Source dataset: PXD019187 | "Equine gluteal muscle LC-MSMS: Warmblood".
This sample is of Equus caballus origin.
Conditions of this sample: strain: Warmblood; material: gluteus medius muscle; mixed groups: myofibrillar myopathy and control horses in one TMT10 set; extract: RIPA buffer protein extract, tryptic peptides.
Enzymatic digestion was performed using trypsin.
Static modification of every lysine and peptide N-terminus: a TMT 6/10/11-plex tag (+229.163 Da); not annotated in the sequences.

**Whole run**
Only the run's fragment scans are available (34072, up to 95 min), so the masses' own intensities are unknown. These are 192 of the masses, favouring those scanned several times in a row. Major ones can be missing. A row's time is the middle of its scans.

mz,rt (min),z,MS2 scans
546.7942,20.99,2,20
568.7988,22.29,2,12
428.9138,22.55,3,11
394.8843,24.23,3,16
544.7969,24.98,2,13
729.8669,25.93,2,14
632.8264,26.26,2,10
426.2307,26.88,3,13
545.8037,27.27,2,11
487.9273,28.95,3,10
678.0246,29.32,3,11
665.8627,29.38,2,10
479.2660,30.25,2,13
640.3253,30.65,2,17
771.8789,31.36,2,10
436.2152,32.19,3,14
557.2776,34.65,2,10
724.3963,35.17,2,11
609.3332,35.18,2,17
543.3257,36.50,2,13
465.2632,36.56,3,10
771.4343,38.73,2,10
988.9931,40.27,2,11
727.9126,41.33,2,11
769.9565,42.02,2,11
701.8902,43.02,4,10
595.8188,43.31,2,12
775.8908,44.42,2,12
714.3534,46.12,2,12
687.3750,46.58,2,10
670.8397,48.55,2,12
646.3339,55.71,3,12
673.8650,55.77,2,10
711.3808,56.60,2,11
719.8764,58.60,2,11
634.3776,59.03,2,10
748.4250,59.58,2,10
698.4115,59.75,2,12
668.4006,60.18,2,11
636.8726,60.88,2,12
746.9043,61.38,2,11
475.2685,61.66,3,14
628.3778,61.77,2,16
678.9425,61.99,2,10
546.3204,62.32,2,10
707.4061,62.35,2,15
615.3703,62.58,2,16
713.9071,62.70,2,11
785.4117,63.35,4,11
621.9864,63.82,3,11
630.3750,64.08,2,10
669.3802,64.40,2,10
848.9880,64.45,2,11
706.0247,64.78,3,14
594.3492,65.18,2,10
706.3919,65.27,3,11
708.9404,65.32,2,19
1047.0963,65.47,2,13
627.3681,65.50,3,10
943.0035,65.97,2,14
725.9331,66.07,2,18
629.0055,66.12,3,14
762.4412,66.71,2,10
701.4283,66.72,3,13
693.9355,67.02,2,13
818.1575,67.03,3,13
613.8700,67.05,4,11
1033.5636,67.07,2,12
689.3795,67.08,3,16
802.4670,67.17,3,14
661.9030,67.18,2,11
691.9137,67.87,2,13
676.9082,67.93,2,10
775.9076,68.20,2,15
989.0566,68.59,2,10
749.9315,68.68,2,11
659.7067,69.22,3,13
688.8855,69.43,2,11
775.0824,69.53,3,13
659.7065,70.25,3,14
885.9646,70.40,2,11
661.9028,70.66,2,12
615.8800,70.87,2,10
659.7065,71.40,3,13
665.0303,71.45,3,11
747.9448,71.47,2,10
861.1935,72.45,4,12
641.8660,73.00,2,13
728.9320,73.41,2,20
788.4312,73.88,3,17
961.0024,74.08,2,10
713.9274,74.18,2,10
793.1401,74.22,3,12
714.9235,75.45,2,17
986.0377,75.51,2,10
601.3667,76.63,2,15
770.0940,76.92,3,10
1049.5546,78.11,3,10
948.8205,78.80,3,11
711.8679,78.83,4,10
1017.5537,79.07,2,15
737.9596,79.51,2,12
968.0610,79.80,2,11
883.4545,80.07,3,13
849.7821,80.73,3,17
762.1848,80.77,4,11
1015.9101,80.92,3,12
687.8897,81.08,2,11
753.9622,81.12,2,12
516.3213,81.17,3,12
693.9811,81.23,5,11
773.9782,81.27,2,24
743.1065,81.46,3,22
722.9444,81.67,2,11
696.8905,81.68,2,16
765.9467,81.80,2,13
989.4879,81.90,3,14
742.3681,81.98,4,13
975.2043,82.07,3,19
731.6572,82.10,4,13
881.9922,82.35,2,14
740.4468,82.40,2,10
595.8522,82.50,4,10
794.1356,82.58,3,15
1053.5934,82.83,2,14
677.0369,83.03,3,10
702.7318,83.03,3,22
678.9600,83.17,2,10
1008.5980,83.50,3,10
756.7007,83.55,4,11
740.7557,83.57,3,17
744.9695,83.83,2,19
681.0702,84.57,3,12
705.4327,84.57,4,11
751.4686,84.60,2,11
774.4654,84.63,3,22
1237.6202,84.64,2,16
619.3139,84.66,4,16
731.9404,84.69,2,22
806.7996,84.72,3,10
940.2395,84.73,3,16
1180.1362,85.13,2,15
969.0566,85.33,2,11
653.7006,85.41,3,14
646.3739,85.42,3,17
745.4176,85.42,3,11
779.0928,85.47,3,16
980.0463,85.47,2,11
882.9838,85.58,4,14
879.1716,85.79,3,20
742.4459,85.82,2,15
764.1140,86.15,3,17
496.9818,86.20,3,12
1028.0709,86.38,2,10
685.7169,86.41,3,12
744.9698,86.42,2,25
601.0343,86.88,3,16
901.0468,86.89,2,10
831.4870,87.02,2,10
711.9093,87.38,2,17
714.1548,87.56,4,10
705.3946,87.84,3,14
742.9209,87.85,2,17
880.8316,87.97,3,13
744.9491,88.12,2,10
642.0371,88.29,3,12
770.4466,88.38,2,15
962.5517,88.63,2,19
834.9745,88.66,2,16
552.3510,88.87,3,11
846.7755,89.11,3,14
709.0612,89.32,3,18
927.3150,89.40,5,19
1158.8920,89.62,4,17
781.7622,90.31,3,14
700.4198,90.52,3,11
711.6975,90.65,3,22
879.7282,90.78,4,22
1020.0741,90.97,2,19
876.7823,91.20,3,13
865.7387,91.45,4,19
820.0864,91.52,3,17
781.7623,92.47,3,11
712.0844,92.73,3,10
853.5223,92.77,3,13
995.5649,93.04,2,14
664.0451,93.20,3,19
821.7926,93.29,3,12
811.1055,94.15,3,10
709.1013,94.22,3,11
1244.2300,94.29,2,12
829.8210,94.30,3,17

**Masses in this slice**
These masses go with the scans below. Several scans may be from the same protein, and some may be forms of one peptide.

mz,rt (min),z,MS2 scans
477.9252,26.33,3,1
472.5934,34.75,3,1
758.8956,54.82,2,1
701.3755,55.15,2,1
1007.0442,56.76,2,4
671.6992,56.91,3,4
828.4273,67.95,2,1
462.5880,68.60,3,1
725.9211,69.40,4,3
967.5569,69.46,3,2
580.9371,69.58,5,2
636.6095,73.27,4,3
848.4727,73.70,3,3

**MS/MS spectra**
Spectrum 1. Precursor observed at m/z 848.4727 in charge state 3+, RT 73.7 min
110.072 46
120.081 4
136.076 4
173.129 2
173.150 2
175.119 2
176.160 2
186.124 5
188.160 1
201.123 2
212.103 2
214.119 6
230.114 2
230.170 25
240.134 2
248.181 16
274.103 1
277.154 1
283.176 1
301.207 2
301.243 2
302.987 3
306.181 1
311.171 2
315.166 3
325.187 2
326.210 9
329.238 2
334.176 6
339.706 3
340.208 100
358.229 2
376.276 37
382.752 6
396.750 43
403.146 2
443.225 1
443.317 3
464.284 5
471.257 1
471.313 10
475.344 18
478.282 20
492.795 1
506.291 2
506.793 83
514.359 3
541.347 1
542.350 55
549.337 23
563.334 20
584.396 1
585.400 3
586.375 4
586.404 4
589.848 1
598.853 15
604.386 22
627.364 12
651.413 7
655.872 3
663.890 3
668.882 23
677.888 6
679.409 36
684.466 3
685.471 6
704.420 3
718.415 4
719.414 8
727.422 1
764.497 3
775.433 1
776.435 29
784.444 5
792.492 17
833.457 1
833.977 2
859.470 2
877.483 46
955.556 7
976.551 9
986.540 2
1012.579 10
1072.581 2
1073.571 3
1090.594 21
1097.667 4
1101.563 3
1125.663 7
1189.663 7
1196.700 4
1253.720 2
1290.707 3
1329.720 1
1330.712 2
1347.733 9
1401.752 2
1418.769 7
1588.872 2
Interpreted peaks:
110.072	immonium H
136.076	immonium Y
173.129	int. TV-CO
186.124	int. VN-CO
201.123	int. TV
212.103	int. AGT-H2O
214.119	int. VN
230.114	int. AGT
230.170	tag ion
274.103	int. TGD
277.154	int. LY
301.207	b1+
315.166	int. TVN
334.176	int. LYG
340.208	b5++
358.229	b2+
376.276	y1+
396.750	b6++
403.146	int. TGDE
443.317	a3+
471.313	b3+
475.344	y2+
478.282	b7++
506.793	b8++
514.359	a4+
542.350	b4+
563.334	b9++
586.375	y3-H2O+
589.848	b10-H2O++
598.853	b10++
604.386	y3+
627.364	b11++
651.413	a5+
668.882	b12-H2O++
677.888	b12++
679.409	b5+
718.415	b13-H2O++
719.414	y4+
727.422	b13++
764.497	a6+
775.433	b14-H2O++
776.435	y5+
784.444	b14++
792.492	b6+
833.977	b15++
859.470	y6-H2O+
877.483	y6+
955.556	b7+
976.551	y7+
1012.579	b8+
1072.581	y8-H2O+
1073.571	y8-NH3+
1090.594	y8+
1097.667	a9+
1125.663	b9+
1189.663	y9+
1196.700	b10+
1253.720	b11+
1290.707	y10+
1329.720	y11-H2O+
1330.712	y11-NH3+
1347.733	y11+
1401.752	y12-NH3+
1418.769	y12+
1588.872	y14+
Assignment: AGLAHLYGIAGTVNVTGDEVK [firm]
Source protein: Fructose-1,6-bisphosphatase isozyme 2 (FBP2, F6YTD3)

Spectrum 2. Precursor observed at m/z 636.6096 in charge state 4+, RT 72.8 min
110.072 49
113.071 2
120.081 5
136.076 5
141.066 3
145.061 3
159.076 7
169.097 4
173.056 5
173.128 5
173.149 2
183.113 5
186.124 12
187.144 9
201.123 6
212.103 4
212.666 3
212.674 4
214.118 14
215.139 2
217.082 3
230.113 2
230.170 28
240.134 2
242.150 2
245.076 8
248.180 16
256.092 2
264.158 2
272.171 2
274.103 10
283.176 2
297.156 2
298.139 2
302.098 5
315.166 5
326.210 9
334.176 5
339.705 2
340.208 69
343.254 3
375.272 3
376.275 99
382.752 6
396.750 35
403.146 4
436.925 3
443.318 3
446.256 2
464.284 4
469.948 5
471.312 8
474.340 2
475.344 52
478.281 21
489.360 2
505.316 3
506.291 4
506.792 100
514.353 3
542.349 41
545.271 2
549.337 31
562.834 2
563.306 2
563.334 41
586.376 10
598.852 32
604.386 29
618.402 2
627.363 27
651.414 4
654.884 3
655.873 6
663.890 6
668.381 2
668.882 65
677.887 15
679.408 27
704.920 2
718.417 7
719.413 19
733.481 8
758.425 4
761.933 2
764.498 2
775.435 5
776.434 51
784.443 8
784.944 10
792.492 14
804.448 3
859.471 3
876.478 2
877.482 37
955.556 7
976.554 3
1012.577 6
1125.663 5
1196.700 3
The same neutral mass as scan 1, in a different charge state. The peaks in common include scan 1's b14++, y1+, y2+, y3+, y4+, y5+, y6+ and y7+.
Interpreted peaks:
110.072	immonium H
136.076	immonium Y
141.066	int. GT-H2O
145.061	int. GD-CO
159.076	int. GT
173.056	int. GD
173.128	int. TV-CO
183.113	int. TV-H2O
186.124	int. VN-CO
201.123	int. TV
212.103	int. AGT-H2O
214.118	int. VN
217.082	int. DE-CO
230.113	int. AGT
230.170	tag ion
242.150	int. GLA
245.076	int. DE
256.092	int. TGD-H2O
274.103	int. TGD
297.156	int. TVN-H2O
302.098	int. GDE
315.166	int. TVN
334.176	int. LYG
340.208	b5++
376.275	y1+
396.750	b6++
403.146	int. TGDE
443.318	a3+
471.312	b3+
475.344	y2+
478.281	b7++
506.792	b8++
514.353	a4+
542.349	b4+
563.334	b9++
586.376	y3-H2O+
598.852	b10++
604.386	y3+
627.363	b11++
651.414	a5+
668.882	b12-H2O++
677.887	b12++
679.408	b5+
718.417	b13-H2O++
719.413	y4+
758.425	y5-H2O+
764.498	a6+
775.435	b14-H2O++
776.434	y5+
784.443	b14++
784.944	b14++ isotope
792.492	b6+
859.471	y6-H2O+
876.478	y15++
877.482	y6+
955.556	b7+
976.554	y7+
1012.577	b8+
1125.663	b9+
1196.700	b10+
Assignment: AGLAHLYGIAGTVNVTGDEVK [firm]
Source protein: Fructose-1,6-bisphosphatase isozyme 2 (FBP2, F6YTD3)

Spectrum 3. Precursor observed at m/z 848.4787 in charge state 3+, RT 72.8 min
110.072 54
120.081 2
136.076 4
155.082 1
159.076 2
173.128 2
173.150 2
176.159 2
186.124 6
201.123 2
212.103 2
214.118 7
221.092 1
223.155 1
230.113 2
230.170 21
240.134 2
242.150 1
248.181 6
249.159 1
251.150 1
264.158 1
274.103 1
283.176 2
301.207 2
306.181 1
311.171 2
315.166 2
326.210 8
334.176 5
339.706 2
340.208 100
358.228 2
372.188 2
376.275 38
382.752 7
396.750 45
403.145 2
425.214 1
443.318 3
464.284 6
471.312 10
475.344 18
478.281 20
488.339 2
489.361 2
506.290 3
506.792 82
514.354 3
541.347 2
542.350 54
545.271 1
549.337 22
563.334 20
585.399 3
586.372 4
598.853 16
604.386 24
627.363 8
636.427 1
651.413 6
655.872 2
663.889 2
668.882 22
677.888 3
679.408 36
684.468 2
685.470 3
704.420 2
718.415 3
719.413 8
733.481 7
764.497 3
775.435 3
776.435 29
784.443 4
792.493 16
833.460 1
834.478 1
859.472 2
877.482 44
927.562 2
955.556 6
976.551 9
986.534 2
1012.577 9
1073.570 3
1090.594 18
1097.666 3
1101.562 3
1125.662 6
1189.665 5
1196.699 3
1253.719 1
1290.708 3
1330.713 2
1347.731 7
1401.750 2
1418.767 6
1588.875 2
The same neutral mass as scan 2, at another charge and at about the same time. Recurring here: scan 2's b14++, y1+, y2+, y3+, y4+, y5+, y6+ and y7+.
Interpreted peaks:
110.072	immonium H
136.076	immonium Y
159.076	int. GT
173.128	int. TV-CO
186.124	int. VN-CO
201.123	int. TV
212.103	int. AGT-H2O
214.118	int. VN
221.092	int. YG
223.155	int. HL-CO
230.113	int. AGT
230.170	tag ion
242.150	int. GLA
251.150	int. HL
274.103	int. TGD
301.207	b1+
315.166	int. TVN
334.176	int. LYG
340.208	b5++
358.228	b2+
372.188	int. GTVN
376.275	y1+
396.750	b6++
403.145	int. TGDE
443.318	a3+
471.312	b3+
475.344	y2+
478.281	b7++
506.792	b8++
514.354	a4+
542.350	b4+
563.334	b9++
586.372	y3-H2O+
598.853	b10++
604.386	y3+
627.363	b11++
651.413	a5+
668.882	b12-H2O++
677.888	b12++
679.408	b5+
718.415	b13-H2O++
719.413	y4+
764.497	a6+
775.435	b14-H2O++
776.435	y5+
784.443	b14++
792.493	b6+
859.472	y6-H2O+
877.482	y6+
927.562	a7+
955.556	b7+
976.551	y7+
1012.577	b8+
1073.570	y8-NH3+
1090.594	y8+
1097.666	a9+
1125.662	b9+
1189.665	y9+
1196.699	b10+
1253.719	b11+
1290.708	y10+
1330.713	y11-NH3+
1347.731	y11+
1401.750	y12-NH3+
1418.767	y12+
1588.875	y14+
Assignment: AGLAHLYGIAGTVNVTGDEVK [firm]
Source protein: Fructose-1,6-bisphosphatase isozyme 2 (FBP2, F6YTD3)

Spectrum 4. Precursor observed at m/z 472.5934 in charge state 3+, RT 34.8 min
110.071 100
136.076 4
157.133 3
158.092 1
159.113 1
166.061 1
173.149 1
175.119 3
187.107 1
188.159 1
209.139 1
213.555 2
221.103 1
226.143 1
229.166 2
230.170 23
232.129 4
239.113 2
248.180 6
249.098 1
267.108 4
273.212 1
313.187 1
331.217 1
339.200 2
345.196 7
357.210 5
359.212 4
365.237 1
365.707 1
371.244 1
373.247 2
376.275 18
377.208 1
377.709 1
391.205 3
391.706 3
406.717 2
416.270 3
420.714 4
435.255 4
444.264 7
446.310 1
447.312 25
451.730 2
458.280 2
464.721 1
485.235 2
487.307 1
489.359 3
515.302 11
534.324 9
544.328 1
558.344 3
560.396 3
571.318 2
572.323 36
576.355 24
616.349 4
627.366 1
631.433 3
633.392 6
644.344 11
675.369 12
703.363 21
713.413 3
Interpreted peaks:
110.071	immonium H
230.170	tag ion
239.113	int. HE-CO
249.098	int. HE-H2O
267.108	int. HE
345.196	b1+
357.210	y4++
376.275	y1+
416.270	a2+
420.714	b6++
444.264	b2+
447.312	y2+
485.235	b7++
487.307	a3+
515.302	b3+
544.328	a4+
558.344	y3-H2O+
572.323	b4+
576.355	y3+
675.369	a5+
703.363	b5+
713.413	y4+
Assignment: DVAGMHEAK [firm]
Source protein: SPG7 matrix AAA peptidase subunit, paraplegin (SPG7, A0A3Q2HY40)

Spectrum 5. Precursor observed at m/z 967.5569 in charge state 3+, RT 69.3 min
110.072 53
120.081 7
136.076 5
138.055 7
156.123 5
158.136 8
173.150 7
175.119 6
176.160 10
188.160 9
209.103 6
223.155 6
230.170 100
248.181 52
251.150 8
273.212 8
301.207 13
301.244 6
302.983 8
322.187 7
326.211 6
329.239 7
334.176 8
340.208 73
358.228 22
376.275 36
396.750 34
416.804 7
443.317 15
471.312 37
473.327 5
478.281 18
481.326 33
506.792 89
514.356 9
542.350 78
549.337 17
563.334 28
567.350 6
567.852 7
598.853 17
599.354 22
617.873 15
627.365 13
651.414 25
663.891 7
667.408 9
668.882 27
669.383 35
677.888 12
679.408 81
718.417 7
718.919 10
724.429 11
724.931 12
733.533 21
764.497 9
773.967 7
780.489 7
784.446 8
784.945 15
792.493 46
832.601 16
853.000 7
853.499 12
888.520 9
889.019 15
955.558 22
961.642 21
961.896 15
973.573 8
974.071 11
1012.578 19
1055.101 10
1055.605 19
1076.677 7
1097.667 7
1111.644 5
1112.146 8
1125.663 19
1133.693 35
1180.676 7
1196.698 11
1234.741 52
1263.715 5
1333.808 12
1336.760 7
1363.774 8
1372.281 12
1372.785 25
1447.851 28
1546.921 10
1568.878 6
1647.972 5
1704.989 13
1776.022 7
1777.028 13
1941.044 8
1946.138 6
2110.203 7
Compared with scan 3, the neutral mass is about 357.23 Da heavier. The peaks in common include scan 3's b9+, b9++, b10+, b10++, b11++, b12++, b14++ and y1+. Shifted by that mass: that scan's y3+ to 961.642 (y4+ here), y5+ to 1133.693 (y6+ here), y6+ to 1234.741 (y7+ here), y7+ to 1333.808 (y8+ here), y8+ to 1447.851 (y9+ here).
Interpreted peaks:
110.072	immonium H
136.076	immonium Y
209.103	int. AH
223.155	int. HL-CO
230.170	tag ion
251.150	int. HL
273.212	a1+
301.207	b1+
322.187	int. LAH
334.176	int. LYG
340.208	b5++
358.228	b2+
376.275	y1+
396.750	b6++
416.804	y3++
443.317	a3+
471.312	b3+
478.281	b7++
481.326	y4++
506.792	b8++
514.356	a4+
542.350	b4+
563.334	b9++
567.350	y6++
567.852	y6++ isotope
598.853	b10++
599.354	b10++ isotope
617.873	y7++
627.365	b11++
651.414	a5+
667.408	y8++
668.882	b12-H2O++
669.383	b12-H2O++ isotope
677.888	b12++
679.408	b5+
718.417	b13-H2O++
718.919	b13-H2O++ isotope
724.429	y9++
724.931	y9++ isotope
733.533	y2+
764.497	a6+
773.967	y10++
784.446	b14++
784.945	b14++ isotope
792.493	b6+
832.601	y3+
853.000	y12++
853.499	y12++ isotope
888.520	y13++
889.019	y13++ isotope
955.558	b7+
961.642	y4+
961.896	prec-NH3+++
973.573	y15++
974.071	y15++ isotope
1012.578	b8+
1055.101	y16++
1055.605	y16++ isotope
1076.677	y5+
1097.667	a9+
1111.644	y17++
1112.146	y17++ isotope
1125.663	b9+
1133.693	y6+
1196.698	b10+
1234.741	y7+
1263.715	y20-NH3++
1333.808	y8+
1336.760	b12-H2O+
1447.851	y9+
1546.921	y10+
1647.972	y11+
1704.989	y12+
1776.022	y13+
1777.028	y13+ isotope
1946.138	y15+
Assignment: AGLAHLYGIAGTVNVTGDEVKK [firm]
Source protein: Fructose-1,6-bisphosphatase isozyme 2 (FBP2, F6YTD3)

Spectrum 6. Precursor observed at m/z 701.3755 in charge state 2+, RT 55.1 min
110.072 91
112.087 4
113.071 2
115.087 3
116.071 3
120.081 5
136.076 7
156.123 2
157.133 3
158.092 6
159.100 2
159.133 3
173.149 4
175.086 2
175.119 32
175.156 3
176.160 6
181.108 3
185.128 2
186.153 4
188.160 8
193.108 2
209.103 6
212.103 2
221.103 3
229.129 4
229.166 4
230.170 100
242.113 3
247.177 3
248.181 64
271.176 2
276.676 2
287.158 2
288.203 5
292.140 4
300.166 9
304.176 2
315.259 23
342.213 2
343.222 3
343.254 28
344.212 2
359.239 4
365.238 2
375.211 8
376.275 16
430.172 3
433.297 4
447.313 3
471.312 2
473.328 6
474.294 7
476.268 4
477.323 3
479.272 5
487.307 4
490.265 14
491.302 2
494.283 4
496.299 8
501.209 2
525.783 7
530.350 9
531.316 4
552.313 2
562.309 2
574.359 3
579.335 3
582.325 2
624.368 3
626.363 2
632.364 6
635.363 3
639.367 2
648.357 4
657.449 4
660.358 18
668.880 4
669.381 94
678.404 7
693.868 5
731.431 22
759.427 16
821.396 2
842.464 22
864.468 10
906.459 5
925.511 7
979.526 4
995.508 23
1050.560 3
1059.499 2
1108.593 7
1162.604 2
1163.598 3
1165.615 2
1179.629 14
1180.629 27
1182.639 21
Interpreted peaks:
110.072	immonium H
112.087	immonium R-NH3
158.092	y1-NH3+
175.119	y1+
230.170	tag ion
271.176	y2-NH3+
288.203	y2+
315.259	a1+
342.213	y3-NH3+
343.254	b1+
359.239	y3+
474.294	b2+
479.272	y4-NH3+
496.299	y4+
531.316	b3+
579.335	y5-CH4SO+
632.364	a4+
660.358	b4+
669.381	prec-CH4SO++
678.404	y6-CH4SO+
731.431	a5+
759.427	b5+
842.464	b6-CH4SO+
864.468	y8-CH4SO+
906.459	b6+
979.526	b7-CH4SO+
995.508	y9-CH4SO+
1050.560	b8-CH4SO+
1059.499	y9+
Assignment: IMGEVM(ox)HALR [firm]
Source protein: LIM domain binding 3 (LDB3, F6QY18)

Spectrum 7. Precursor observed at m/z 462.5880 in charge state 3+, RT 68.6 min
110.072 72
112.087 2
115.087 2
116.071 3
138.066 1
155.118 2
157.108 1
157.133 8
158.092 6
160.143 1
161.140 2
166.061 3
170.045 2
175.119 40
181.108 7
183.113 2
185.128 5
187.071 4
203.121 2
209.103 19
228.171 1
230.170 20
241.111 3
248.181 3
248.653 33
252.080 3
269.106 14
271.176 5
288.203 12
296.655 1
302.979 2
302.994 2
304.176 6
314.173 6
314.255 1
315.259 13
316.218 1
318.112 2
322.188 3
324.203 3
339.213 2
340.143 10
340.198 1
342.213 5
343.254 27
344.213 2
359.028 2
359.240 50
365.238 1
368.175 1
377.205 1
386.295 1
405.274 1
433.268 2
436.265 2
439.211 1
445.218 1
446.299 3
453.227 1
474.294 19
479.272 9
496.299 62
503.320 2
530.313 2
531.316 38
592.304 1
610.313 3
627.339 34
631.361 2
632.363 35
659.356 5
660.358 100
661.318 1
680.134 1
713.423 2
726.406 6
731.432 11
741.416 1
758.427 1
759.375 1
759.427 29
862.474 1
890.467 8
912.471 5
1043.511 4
Against scan 6, this peptide measures about 15.99 Da lighter. The peaks in common include scan 6's b2+, b3+, b4+, b5+, y1+, y2+, y3+ and y4+. Moved by the same mass: that scan's b6+ to 890.467, y9+ to 1043.511.
Interpreted peaks:
110.072	immonium H
112.087	immonium R-NH3
157.108	y1-H2O+
157.133	int. AL-CO
158.092	y1-NH3+
175.119	y1+
181.108	int. HA-CO
185.128	int. AL
187.071	int. GE
209.103	int. HA
230.170	tag ion
241.111	int. MH-CO
248.653	y4++
269.106	int. MH
271.176	y2-NH3+
288.203	y2+
314.173	y5++
315.259	a1+
318.112	int. MGE
322.188	int. HAL
340.143	int. MHA
342.213	y3-NH3+
343.254	b1+
359.240	y3+
368.175	int. VMH
439.211	int. VMHA
446.299	a2+
453.227	int. MHAL
474.294	b2+
479.272	y4-NH3+
496.299	y4+
503.320	a3+
531.316	b3+
610.313	y5-NH3+
627.339	y5+
632.363	a4+
660.358	b4+
726.406	y6+
731.432	a5+
741.416	b5-H2O+
759.427	b5+
862.474	a6+
890.467	b6+
912.471	y8+
1043.511	y9+
Assignment: IMGEVMHALR [firm]
Source protein: LIM domain binding 3 (LDB3, F6QY18)

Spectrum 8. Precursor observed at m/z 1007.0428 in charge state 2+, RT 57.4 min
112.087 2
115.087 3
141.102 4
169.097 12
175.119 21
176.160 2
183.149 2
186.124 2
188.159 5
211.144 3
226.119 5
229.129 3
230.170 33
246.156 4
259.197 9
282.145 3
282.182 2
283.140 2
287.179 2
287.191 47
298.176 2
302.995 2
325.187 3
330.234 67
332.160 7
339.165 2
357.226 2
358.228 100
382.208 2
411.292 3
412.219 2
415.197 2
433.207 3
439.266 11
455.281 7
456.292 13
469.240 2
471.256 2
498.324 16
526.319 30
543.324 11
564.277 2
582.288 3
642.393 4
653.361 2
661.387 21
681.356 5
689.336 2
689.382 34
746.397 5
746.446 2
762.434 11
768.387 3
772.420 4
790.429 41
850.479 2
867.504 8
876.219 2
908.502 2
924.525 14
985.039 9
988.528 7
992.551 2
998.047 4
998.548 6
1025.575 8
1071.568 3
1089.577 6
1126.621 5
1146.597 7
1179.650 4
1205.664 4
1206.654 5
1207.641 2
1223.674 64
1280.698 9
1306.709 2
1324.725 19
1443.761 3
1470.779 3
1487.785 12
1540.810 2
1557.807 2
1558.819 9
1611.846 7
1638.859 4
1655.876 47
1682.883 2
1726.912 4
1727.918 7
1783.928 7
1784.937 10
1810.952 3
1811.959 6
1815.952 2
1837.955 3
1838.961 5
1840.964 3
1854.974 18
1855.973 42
Interpreted peaks:
112.087	immonium R-NH3
141.102	int. AP-CO
169.097	int. AP
175.119	y1+
183.149	int. PL-CO
211.144	int. PL
226.119	int. PQ
229.129	y2-NH3+
230.170	tag ion
246.156	y2+
259.197	a1+
282.182	int. PLA
283.140	int. GPQ
287.191	b1+
298.176	int. SPL
325.187	int. PQV
330.234	a2+
332.160	int. PAY
358.228	b2+
382.208	int. GPQV
412.219	int. PQVS
433.207	int. PAYT
439.266	y4-NH3+
455.281	b3+
456.292	y4+
498.324	a4+
526.319	b4+
543.324	y5+
582.288	int. PTTGPQ
642.393	y6+
661.387	a5+
689.382	b5+
762.434	a6+
772.420	b6-H2O+
790.429	b6+
850.479	y8-NH3+
867.504	y8+
924.525	y9+
988.528	b8+
998.047	prec-H2O++
998.548	prec-NH3++
1025.575	y10+
1071.568	b9-H2O+
1089.577	b9+
1126.621	y11+
1146.597	b10+
1205.664	y12-H2O+
1206.654	y12-NH3+
1223.674	y12+
1306.709	y13-H2O+
1324.725	y13+
1470.779	b13+
1487.785	y14+
1557.807	b14+
1558.819	y15+
1638.859	y16-NH3+
1655.876	y16+
1726.912	y17+
1727.918	y17+ isotope
Assignment: GAPAYTPTTGPQVSPLAR [firm]
Source protein: LIM domain binding 3 (LDB3, F6QY18)

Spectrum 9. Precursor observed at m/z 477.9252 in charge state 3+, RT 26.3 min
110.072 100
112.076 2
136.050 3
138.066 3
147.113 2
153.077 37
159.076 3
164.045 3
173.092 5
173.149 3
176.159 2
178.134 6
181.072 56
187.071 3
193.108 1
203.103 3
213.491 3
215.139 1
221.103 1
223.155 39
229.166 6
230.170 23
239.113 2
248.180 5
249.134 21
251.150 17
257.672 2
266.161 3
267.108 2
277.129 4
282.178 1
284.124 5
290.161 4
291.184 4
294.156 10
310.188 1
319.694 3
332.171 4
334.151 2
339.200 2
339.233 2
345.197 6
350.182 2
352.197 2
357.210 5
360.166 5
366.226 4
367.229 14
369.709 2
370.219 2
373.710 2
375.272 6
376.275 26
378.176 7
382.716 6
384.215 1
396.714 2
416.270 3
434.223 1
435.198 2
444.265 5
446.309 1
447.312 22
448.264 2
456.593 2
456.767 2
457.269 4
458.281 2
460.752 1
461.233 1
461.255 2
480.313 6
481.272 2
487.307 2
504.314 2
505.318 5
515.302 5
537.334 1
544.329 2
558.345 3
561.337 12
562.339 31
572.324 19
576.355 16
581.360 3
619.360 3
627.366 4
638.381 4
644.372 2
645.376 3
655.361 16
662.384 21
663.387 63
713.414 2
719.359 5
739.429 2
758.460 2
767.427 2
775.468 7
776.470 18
Compared with scan 4, the neutral mass is about 16.00 Da heavier. Shared peaks include that scan's b2+, b3+, b4+, y1+, y2+, y3+, y4+ and y4++. Shifted by that mass: scan 4's b5+ to 719.359.
Interpreted peaks:
110.072	immonium H
230.170	tag ion
345.197	b1+
357.210	y4++
376.275	y1+
416.270	a2+
444.265	b2+
447.312	y2+
456.593	prec-CH4SO+++
487.307	a3+
515.302	b3+
544.329	a4+
558.345	y3-H2O+
572.324	b4+
576.355	y3+
655.361	b5-CH4SO+
713.414	y4+
719.359	b5+
Assignment: DVAGM(ox)HEAK [firm]
Source protein: SPG7 matrix AAA peptidase subunit, paraplegin (SPG7, A0A3Q2HY40)

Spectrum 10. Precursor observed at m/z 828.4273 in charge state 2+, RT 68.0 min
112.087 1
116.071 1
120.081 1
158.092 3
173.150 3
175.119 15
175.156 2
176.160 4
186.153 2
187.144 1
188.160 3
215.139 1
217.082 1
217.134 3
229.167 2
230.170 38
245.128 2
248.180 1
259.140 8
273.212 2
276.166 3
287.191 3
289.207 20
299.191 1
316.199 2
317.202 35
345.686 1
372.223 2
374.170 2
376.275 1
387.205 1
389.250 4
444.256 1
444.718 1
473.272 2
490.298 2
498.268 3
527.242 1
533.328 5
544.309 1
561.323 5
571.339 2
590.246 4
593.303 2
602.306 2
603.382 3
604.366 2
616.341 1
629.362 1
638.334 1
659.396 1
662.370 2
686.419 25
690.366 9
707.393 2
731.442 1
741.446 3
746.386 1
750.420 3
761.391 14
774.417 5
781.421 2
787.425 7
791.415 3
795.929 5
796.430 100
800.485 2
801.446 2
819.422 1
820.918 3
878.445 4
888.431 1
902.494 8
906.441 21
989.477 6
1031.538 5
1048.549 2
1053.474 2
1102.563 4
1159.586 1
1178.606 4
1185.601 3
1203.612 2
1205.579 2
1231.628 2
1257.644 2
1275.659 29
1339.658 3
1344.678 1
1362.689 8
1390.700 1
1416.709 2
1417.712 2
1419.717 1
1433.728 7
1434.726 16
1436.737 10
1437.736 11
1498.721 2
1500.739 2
Interpreted peaks:
112.087	immonium R-NH3
120.081	immonium F
158.092	y1-NH3+
175.119	y1+
230.170	tag ion
259.140	y2-NH3+
276.166	y2+
289.207	a1+
317.202	b1+
372.223	y3-NH3+
374.170	int. PFE
389.250	y3+
473.272	y4-NH3+
490.298	y4+
533.328	a3+
561.323	b3+
590.246	int. PFETD
603.382	y5+
662.370	a4+
686.419	y6-CH4SO+
690.366	b4+
750.420	y6+
791.415	b5+
796.430	prec-CH4SO++
801.446	y7-CH4SO+
819.422	prec-H2O++
878.445	a6+
888.431	b6-H2O+
902.494	y8-CH4SO+
906.441	b6+
989.477	b7-CH4SO+
1031.538	y9-CH4SO+
1053.474	b7+
1102.563	b8-CH4SO+
1178.606	y10-CH4SO+
1203.612	b9-CH4SO+
1275.659	y11-CH4SO+
1339.658	y11+
1362.689	b10-H2O+
Assignment: SPFETDM(ox)LTLTR [firm]
Source protein: Fructose-1,6-bisphosphatase isozyme 2 (FBP2, F6YTD3)

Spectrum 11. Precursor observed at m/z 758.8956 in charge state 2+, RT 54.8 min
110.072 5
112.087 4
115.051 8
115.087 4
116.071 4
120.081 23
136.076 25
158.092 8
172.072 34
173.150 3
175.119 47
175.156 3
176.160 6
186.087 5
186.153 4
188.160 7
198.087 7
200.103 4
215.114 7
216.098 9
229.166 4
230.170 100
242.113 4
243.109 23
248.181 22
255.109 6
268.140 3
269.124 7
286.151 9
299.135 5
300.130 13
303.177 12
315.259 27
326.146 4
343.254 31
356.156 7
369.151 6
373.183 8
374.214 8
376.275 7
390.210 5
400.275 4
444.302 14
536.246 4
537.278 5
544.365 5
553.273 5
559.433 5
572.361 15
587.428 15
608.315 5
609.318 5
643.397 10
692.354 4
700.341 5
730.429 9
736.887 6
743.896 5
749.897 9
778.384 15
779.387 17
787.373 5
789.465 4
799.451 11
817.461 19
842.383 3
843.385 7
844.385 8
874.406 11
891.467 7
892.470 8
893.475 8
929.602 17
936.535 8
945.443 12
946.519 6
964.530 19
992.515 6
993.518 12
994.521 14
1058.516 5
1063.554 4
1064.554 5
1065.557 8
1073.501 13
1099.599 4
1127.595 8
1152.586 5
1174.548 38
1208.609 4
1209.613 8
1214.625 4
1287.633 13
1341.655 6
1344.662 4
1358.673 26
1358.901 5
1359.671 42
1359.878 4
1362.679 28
Interpreted peaks:
112.087	immonium R-NH3
120.081	immonium F
136.076	immonium Y
158.092	y1-NH3+
175.119	y1+
230.170	tag ion
286.151	y2-NH3+
303.177	y2+
315.259	a1+
343.254	b1+
373.183	y3-NH3+
390.210	y3+
444.302	b2+
536.246	y4-NH3+
544.365	a3+
553.273	y4+
572.361	b3+
643.397	b4+
700.341	y5+
730.429	b5+
749.897	prec-H2O++
787.373	y6+
789.465	a6+
799.451	b6-H2O+
817.461	b6+
874.406	y7+
936.535	a7+
945.443	y8+
946.519	b7-H2O+
964.530	b7+
1073.501	y9+
1099.599	a8+
1127.595	b8+
1174.548	y10+
1214.625	b9+
Assignment: LTQASSFYSQR [firm]
Source protein: SPG7 matrix AAA peptidase subunit, paraplegin (SPG7, A0A3Q2HY40)

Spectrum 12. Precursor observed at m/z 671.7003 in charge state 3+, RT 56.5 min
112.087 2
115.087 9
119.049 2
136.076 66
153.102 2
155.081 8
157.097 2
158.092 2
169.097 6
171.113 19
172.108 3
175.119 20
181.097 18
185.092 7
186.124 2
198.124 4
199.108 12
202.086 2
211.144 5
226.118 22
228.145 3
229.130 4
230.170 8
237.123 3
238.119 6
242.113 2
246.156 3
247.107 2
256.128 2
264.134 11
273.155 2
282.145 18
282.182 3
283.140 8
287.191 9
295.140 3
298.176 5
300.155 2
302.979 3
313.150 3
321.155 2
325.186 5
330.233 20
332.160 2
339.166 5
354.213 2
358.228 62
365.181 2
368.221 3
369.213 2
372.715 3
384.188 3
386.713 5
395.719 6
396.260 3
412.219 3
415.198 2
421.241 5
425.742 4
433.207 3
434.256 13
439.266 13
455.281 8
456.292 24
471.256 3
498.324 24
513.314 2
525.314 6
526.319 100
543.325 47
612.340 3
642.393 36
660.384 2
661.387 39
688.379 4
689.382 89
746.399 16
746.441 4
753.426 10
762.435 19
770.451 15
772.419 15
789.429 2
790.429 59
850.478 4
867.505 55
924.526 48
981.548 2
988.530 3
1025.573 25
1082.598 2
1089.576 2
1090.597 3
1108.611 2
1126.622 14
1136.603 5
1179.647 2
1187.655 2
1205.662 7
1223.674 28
Same neutral mass as scan 8, in a different charge state. The peaks in common include that scan's y4+, y5+, y6+, y8+, y9+, y10+, y11+ and y12+.
Interpreted peaks:
112.087	immonium R-NH3
136.076	immonium Y
155.081	int. GP
157.097	int. SP-CO
158.092	y1-NH3+
169.097	int. AP
171.113	int. TP-CO
175.119	y1+
181.097	int. TP-H2O
185.092	int. SP
198.124	int. PQ-CO
199.108	int. TP
211.144	int. PL
226.118	int. PQ
228.145	y2-H2O+
229.130	y2-NH3+
230.170	tag ion
238.119	int. TGP-H2O
246.156	y2+
256.128	int. TGP
282.145	int. TPT-H2O
282.182	int. PLA
283.140	int. GPQ
287.191	b1+
298.176	int. SPL
300.155	int. TPT
325.186	int. PQV
330.233	a2+
332.160	int. PAY
358.228	b2+
369.213	int. SPLA
384.188	int. TGPQ
412.219	int. PQVS
425.742	y8-NH3++
433.207	int. PAYT
434.256	y8++
439.266	y4-NH3+
455.281	b3+
456.292	y4+
498.324	a4+
525.314	y5-H2O+
526.319	b4+
543.325	y5+
612.340	y12++
642.393	y6+
661.387	a5+
689.382	b5+
753.426	y7-NH3+
762.435	a6+
770.451	y7+
772.419	b6-H2O+
790.429	b6+
850.478	y8-NH3+
867.505	y8+
924.526	y9+
988.530	b8+
1025.573	y10+
1089.576	b9+
1108.611	y11-H2O+
1126.622	y11+
1205.662	y12-H2O+
1223.674	y12+
Assignment: GAPAYTPTTGPQVSPLAR [firm]
Source protein: LIM domain binding 3 (LDB3, F6QY18)

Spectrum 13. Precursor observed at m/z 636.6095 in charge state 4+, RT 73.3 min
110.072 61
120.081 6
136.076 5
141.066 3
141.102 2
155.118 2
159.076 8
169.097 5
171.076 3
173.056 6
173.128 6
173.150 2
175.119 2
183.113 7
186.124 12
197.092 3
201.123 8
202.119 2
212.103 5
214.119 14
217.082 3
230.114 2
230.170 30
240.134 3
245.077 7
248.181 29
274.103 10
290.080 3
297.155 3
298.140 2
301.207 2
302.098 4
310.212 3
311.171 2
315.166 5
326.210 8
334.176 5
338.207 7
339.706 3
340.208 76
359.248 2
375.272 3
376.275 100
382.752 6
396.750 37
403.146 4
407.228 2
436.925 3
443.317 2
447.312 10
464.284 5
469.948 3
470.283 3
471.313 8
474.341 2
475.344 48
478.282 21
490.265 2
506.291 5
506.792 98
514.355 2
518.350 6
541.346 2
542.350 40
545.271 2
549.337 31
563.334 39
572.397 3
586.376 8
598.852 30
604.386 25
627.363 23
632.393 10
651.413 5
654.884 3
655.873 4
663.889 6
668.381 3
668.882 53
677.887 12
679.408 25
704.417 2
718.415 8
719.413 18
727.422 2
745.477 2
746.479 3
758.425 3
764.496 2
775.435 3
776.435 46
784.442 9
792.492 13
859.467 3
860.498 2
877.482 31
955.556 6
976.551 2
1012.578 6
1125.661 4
Same precursor as scan 2 and at about the same time. Shared peaks include that scan's b14++, y1+, y2+, y3+, y4+, y5+, y6+ and y7+.
Interpreted peaks:
110.072	immonium H
136.076	immonium Y
141.066	int. GT-H2O
159.076	int. GT
173.056	int. GD
173.128	int. TV-CO
183.113	int. TV-H2O
186.124	int. VN-CO
201.123	int. TV
212.103	int. AGT-H2O
214.119	int. VN
217.082	int. DE-CO
230.114	int. AGT
230.170	tag ion
245.077	int. DE
274.103	int. TGD
297.155	int. TVN-H2O
301.207	b1+
302.098	int. GDE
315.166	int. TVN
334.176	int. LYG
340.208	b5++
359.248	y1-NH3+
376.275	y1+
396.750	b6++
403.146	int. TGDE
443.317	a3+
471.313	b3+
475.344	y2+
478.282	b7++
506.792	b8++
514.355	a4+
542.350	b4+
563.334	b9++
586.376	y3-H2O+
598.852	b10++
604.386	y3+
627.363	b11++
651.413	a5+
668.882	b12-H2O++
677.887	b12++
679.408	b5+
718.415	b13-H2O++
719.413	y4+
727.422	b13++
758.425	y5-H2O+
764.496	a6+
775.435	b14-H2O++
776.435	y5+
784.442	b14++
792.492	b6+
859.467	y6-H2O+
877.482	y6+
955.556	b7+
976.551	y7+
1012.578	b8+
1125.661	b9+
Assignment: AGLAHLYGIAGTVNVTGDEVK [firm]
Source protein: Fructose-1,6-bisphosphatase isozyme 2 (FBP2, F6YTD3)

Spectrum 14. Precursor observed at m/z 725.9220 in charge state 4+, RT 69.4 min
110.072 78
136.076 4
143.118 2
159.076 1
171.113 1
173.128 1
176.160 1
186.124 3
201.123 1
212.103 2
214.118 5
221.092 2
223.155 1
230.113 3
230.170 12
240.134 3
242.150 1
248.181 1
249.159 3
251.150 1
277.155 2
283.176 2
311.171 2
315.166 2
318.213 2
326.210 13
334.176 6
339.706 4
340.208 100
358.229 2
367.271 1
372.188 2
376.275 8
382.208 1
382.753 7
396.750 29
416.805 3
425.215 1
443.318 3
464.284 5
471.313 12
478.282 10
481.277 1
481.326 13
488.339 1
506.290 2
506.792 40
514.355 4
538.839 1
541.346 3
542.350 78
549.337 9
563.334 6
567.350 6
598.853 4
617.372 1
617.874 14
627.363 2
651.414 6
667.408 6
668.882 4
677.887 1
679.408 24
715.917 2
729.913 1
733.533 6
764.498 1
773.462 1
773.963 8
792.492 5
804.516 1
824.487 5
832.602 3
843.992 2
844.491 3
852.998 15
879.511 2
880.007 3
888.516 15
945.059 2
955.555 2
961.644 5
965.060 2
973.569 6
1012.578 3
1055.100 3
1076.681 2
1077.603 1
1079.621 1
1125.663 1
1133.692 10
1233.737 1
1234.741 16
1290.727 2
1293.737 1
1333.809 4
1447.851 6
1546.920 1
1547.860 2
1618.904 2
The same neutral mass as scan 5, in a different charge state and at about the same time. Recurring here: scan 5's y8++, y9+, y10+, y10++, y12++, y13++, y15++ and y16++.
Interpreted peaks:
110.072	immonium H
136.076	immonium Y
143.118	int. GL-CO
159.076	int. GT
171.113	int. GL
173.128	int. TV-CO
186.124	int. VN-CO
201.123	int. TV
212.103	int. AGT-H2O
214.118	int. VN
221.092	int. YG
223.155	int. HL-CO
230.113	int. AGT
230.170	tag ion
242.150	int. GLA
249.159	int. LY-CO
251.150	int. HL
277.155	int. LY
315.166	int. TVN
334.176	int. LYG
340.208	b5++
358.229	b2+
367.271	y2++
372.188	int. GTVN
376.275	y1+
396.750	b6++
416.805	y3++
443.318	a3+
471.313	b3+
478.282	b7++
481.326	y4++
506.792	b8++
514.355	a4+
538.839	y5++
542.350	b4+
563.334	b9++
567.350	y6++
598.853	b10++
617.874	y7++
627.363	b11++
651.414	a5+
667.408	y8++
668.882	b12-H2O++
677.887	b12++
679.408	b5+
715.917	y9-NH3++
733.533	y2+
764.498	a6+
773.963	y10++
792.492	b6+
824.487	y11++
832.602	y3+
843.992	y12-H2O++
844.491	y12-NH3++
852.998	y12++
879.511	y13-H2O++
880.007	y13-NH3++
888.516	y13++
945.059	y14++
955.555	b7+
961.644	y4+
965.060	y15-NH3++
973.569	y15++
1012.578	b8+
1055.100	y16++
1076.681	y5+
1125.663	b9+
1133.692	y6+
1234.741	y7+
1333.809	y8+
1447.851	y9+
1546.920	y10+
Assignment: AGLAHLYGIAGTVNVTGDEVKK [firm]
Source protein: Fructose-1,6-bisphosphatase isozyme 2 (FBP2, F6YTD3)

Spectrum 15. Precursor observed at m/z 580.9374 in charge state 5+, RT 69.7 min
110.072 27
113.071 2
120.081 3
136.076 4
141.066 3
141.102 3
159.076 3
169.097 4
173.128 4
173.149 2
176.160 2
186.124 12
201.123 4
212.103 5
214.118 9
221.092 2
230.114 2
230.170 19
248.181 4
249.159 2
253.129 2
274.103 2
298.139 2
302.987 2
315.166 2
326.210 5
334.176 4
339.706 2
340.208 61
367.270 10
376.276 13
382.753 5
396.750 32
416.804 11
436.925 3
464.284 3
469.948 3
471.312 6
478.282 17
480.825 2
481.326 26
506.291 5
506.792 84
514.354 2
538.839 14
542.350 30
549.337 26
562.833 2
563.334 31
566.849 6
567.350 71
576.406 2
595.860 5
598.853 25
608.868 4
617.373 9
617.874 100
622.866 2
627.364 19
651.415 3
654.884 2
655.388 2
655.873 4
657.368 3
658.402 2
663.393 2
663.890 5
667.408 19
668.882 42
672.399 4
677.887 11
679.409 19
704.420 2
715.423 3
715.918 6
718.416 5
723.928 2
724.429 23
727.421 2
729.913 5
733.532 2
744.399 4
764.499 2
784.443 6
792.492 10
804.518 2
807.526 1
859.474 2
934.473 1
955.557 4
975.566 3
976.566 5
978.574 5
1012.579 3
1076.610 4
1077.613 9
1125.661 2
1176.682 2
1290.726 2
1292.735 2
The same neutral mass as scan 5, in a different charge state and at about the same time. Recurring here: that scan's y1+, y2+, y3++, y4++, y6++, y7++, y8++ and y9++.
Interpreted peaks:
110.072	immonium H
136.076	immonium Y
141.066	int. GT-H2O
159.076	int. GT
173.128	int. TV-CO
186.124	int. VN-CO
201.123	int. TV
212.103	int. AGT-H2O
214.118	int. VN
221.092	int. YG
230.114	int. AGT
230.170	tag ion
274.103	int. TGD
315.166	int. TVN
334.176	int. LYG
340.208	b5++
367.270	y2++
376.276	y1+
396.750	b6++
416.804	y3++
471.312	b3+
478.282	b7++
481.326	y4++
506.792	b8++
514.354	a4+
538.839	y5++
542.350	b4+
563.334	b9++
567.350	y6++
598.853	b10++
608.868	y7-H2O++
617.874	y7++
627.364	b11++
651.415	a5+
658.402	y8-H2O++
667.408	y8++
668.882	b12-H2O++
677.887	b12++
679.409	b5+
715.423	y9-H2O++
715.918	y9-NH3++
718.416	b13-H2O++
724.429	y9++
727.421	b13++
733.532	y2+
764.499	a6+
784.443	b14++
792.492	b6+
955.557	b7+
1012.579	b8+
1125.661	b9+
Assignment: AGLAHLYGIAGTVNVTGDEVKK [firm]
Source protein: Fructose-1,6-bisphosphatase isozyme 2 (FBP2, F6YTD3)

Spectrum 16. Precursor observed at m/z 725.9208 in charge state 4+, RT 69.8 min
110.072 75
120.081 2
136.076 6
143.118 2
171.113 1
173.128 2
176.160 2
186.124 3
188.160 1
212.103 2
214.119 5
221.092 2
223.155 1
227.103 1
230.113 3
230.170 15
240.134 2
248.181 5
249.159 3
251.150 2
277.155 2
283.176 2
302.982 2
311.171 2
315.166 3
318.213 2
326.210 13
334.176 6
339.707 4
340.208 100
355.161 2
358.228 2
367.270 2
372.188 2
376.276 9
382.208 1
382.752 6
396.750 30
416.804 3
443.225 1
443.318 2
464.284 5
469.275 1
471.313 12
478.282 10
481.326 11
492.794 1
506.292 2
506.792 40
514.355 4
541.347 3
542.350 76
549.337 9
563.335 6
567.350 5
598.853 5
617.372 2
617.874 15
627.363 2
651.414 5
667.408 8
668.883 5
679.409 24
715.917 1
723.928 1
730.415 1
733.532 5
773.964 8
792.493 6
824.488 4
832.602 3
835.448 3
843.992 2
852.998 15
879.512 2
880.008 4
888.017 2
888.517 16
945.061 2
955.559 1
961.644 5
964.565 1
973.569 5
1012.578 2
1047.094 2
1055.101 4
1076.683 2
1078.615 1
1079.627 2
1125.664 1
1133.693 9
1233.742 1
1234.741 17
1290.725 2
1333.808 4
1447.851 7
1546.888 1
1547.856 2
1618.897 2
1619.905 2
Same neutral mass as scan 15, in a different charge state and at about the same time. Recurring here: that scan's y1+, y2+, y2++, y3++, y4++, y6++, y7++ and y8++.
Interpreted peaks:
110.072	immonium H
136.076	immonium Y
143.118	int. GL-CO
171.113	int. GL
186.124	int. VN-CO
212.103	int. AGT-H2O
214.119	int. VN
221.092	int. YG
223.155	int. HL-CO
230.113	int. AGT
230.170	tag ion
249.159	int. LY-CO
251.150	int. HL
277.155	int. LY
315.166	int. TVN
334.176	int. LYG
340.208	b5++
358.228	b2+
367.270	y2++
372.188	int. GTVN
376.276	y1+
396.750	b6++
416.804	y3++
443.318	a3+
469.275	b7-H2O++
471.313	b3+
478.282	b7++
481.326	y4++
506.792	b8++
514.355	a4+
542.350	b4+
563.335	b9++
567.350	y6++
598.853	b10++
617.874	y7++
627.363	b11++
651.414	a5+
667.408	y8++
668.883	b12-H2O++
679.409	b5+
715.917	y9-NH3++
733.532	y2+
773.964	y10++
792.493	b6+
824.488	y11++
832.602	y3+
843.992	y12-H2O++
852.998	y12++
879.512	y13-H2O++
880.008	y13-NH3++
888.517	y13++
945.061	y14++
955.559	b7+
961.644	y4+
964.565	y15-H2O++
973.569	y15++
1012.578	b8+
1055.101	y16++
1125.664	b9+
1133.693	y6+
1234.741	y7+
1333.808	y8+
1447.851	y9+
Assignment: AGLAHLYGIAGTVNVTGDEVKK [firm]
Source protein: Fructose-1,6-bisphosphatase isozyme 2 (FBP2, F6YTD3)

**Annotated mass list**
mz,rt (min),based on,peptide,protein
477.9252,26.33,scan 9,DVAGM(ox)HEAK,SPG7
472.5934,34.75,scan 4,DVAGMHEAK,SPG7
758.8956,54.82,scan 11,LTQASSFYSQR,SPG7
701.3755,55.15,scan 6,IMGEVM(ox)HALR,LDB3
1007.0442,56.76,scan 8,GAPAYTPTTGPQVSPLAR,LDB3
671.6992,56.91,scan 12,GAPAYTPTTGPQVSPLAR,LDB3
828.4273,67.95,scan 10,SPFETDM(ox)LTLTR,FBP2
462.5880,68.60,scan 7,IMGEVMHALR,LDB3
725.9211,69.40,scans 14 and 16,AGLAHLYGIAGTVNVTGDEVKK,FBP2
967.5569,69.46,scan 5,AGLAHLYGIAGTVNVTGDEVKK,FBP2
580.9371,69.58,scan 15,AGLAHLYGIAGTVNVTGDEVKK,FBP2
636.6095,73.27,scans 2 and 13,AGLAHLYGIAGTVNVTGDEVK,FBP2
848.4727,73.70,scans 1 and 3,AGLAHLYGIAGTVNVTGDEVK,FBP2

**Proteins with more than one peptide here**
- Scans 1, 2, 3, 5, 10, 13, 14, 15 and 16: 3 peptides of Fructose-1,6-bisphosphatase isozyme 2 (FBP2, F6YTD3). These scans cover residues 5-16 and 52-73 of its 361 residues.
- Scans 4, 9 and 11: 2 peptides of SPG7 matrix AAA peptidase subunit, paraplegin (SPG7, A0A3Q2HY40). These scans cover residues 308-316 and 496-506 of its 765 residues.
- Scans 6, 7, 8 and 12: 2 peptides of LIM domain binding 3 (LDB3, F6QY18). These scans cover residues 403-420 and 504-513 of its 614 residues.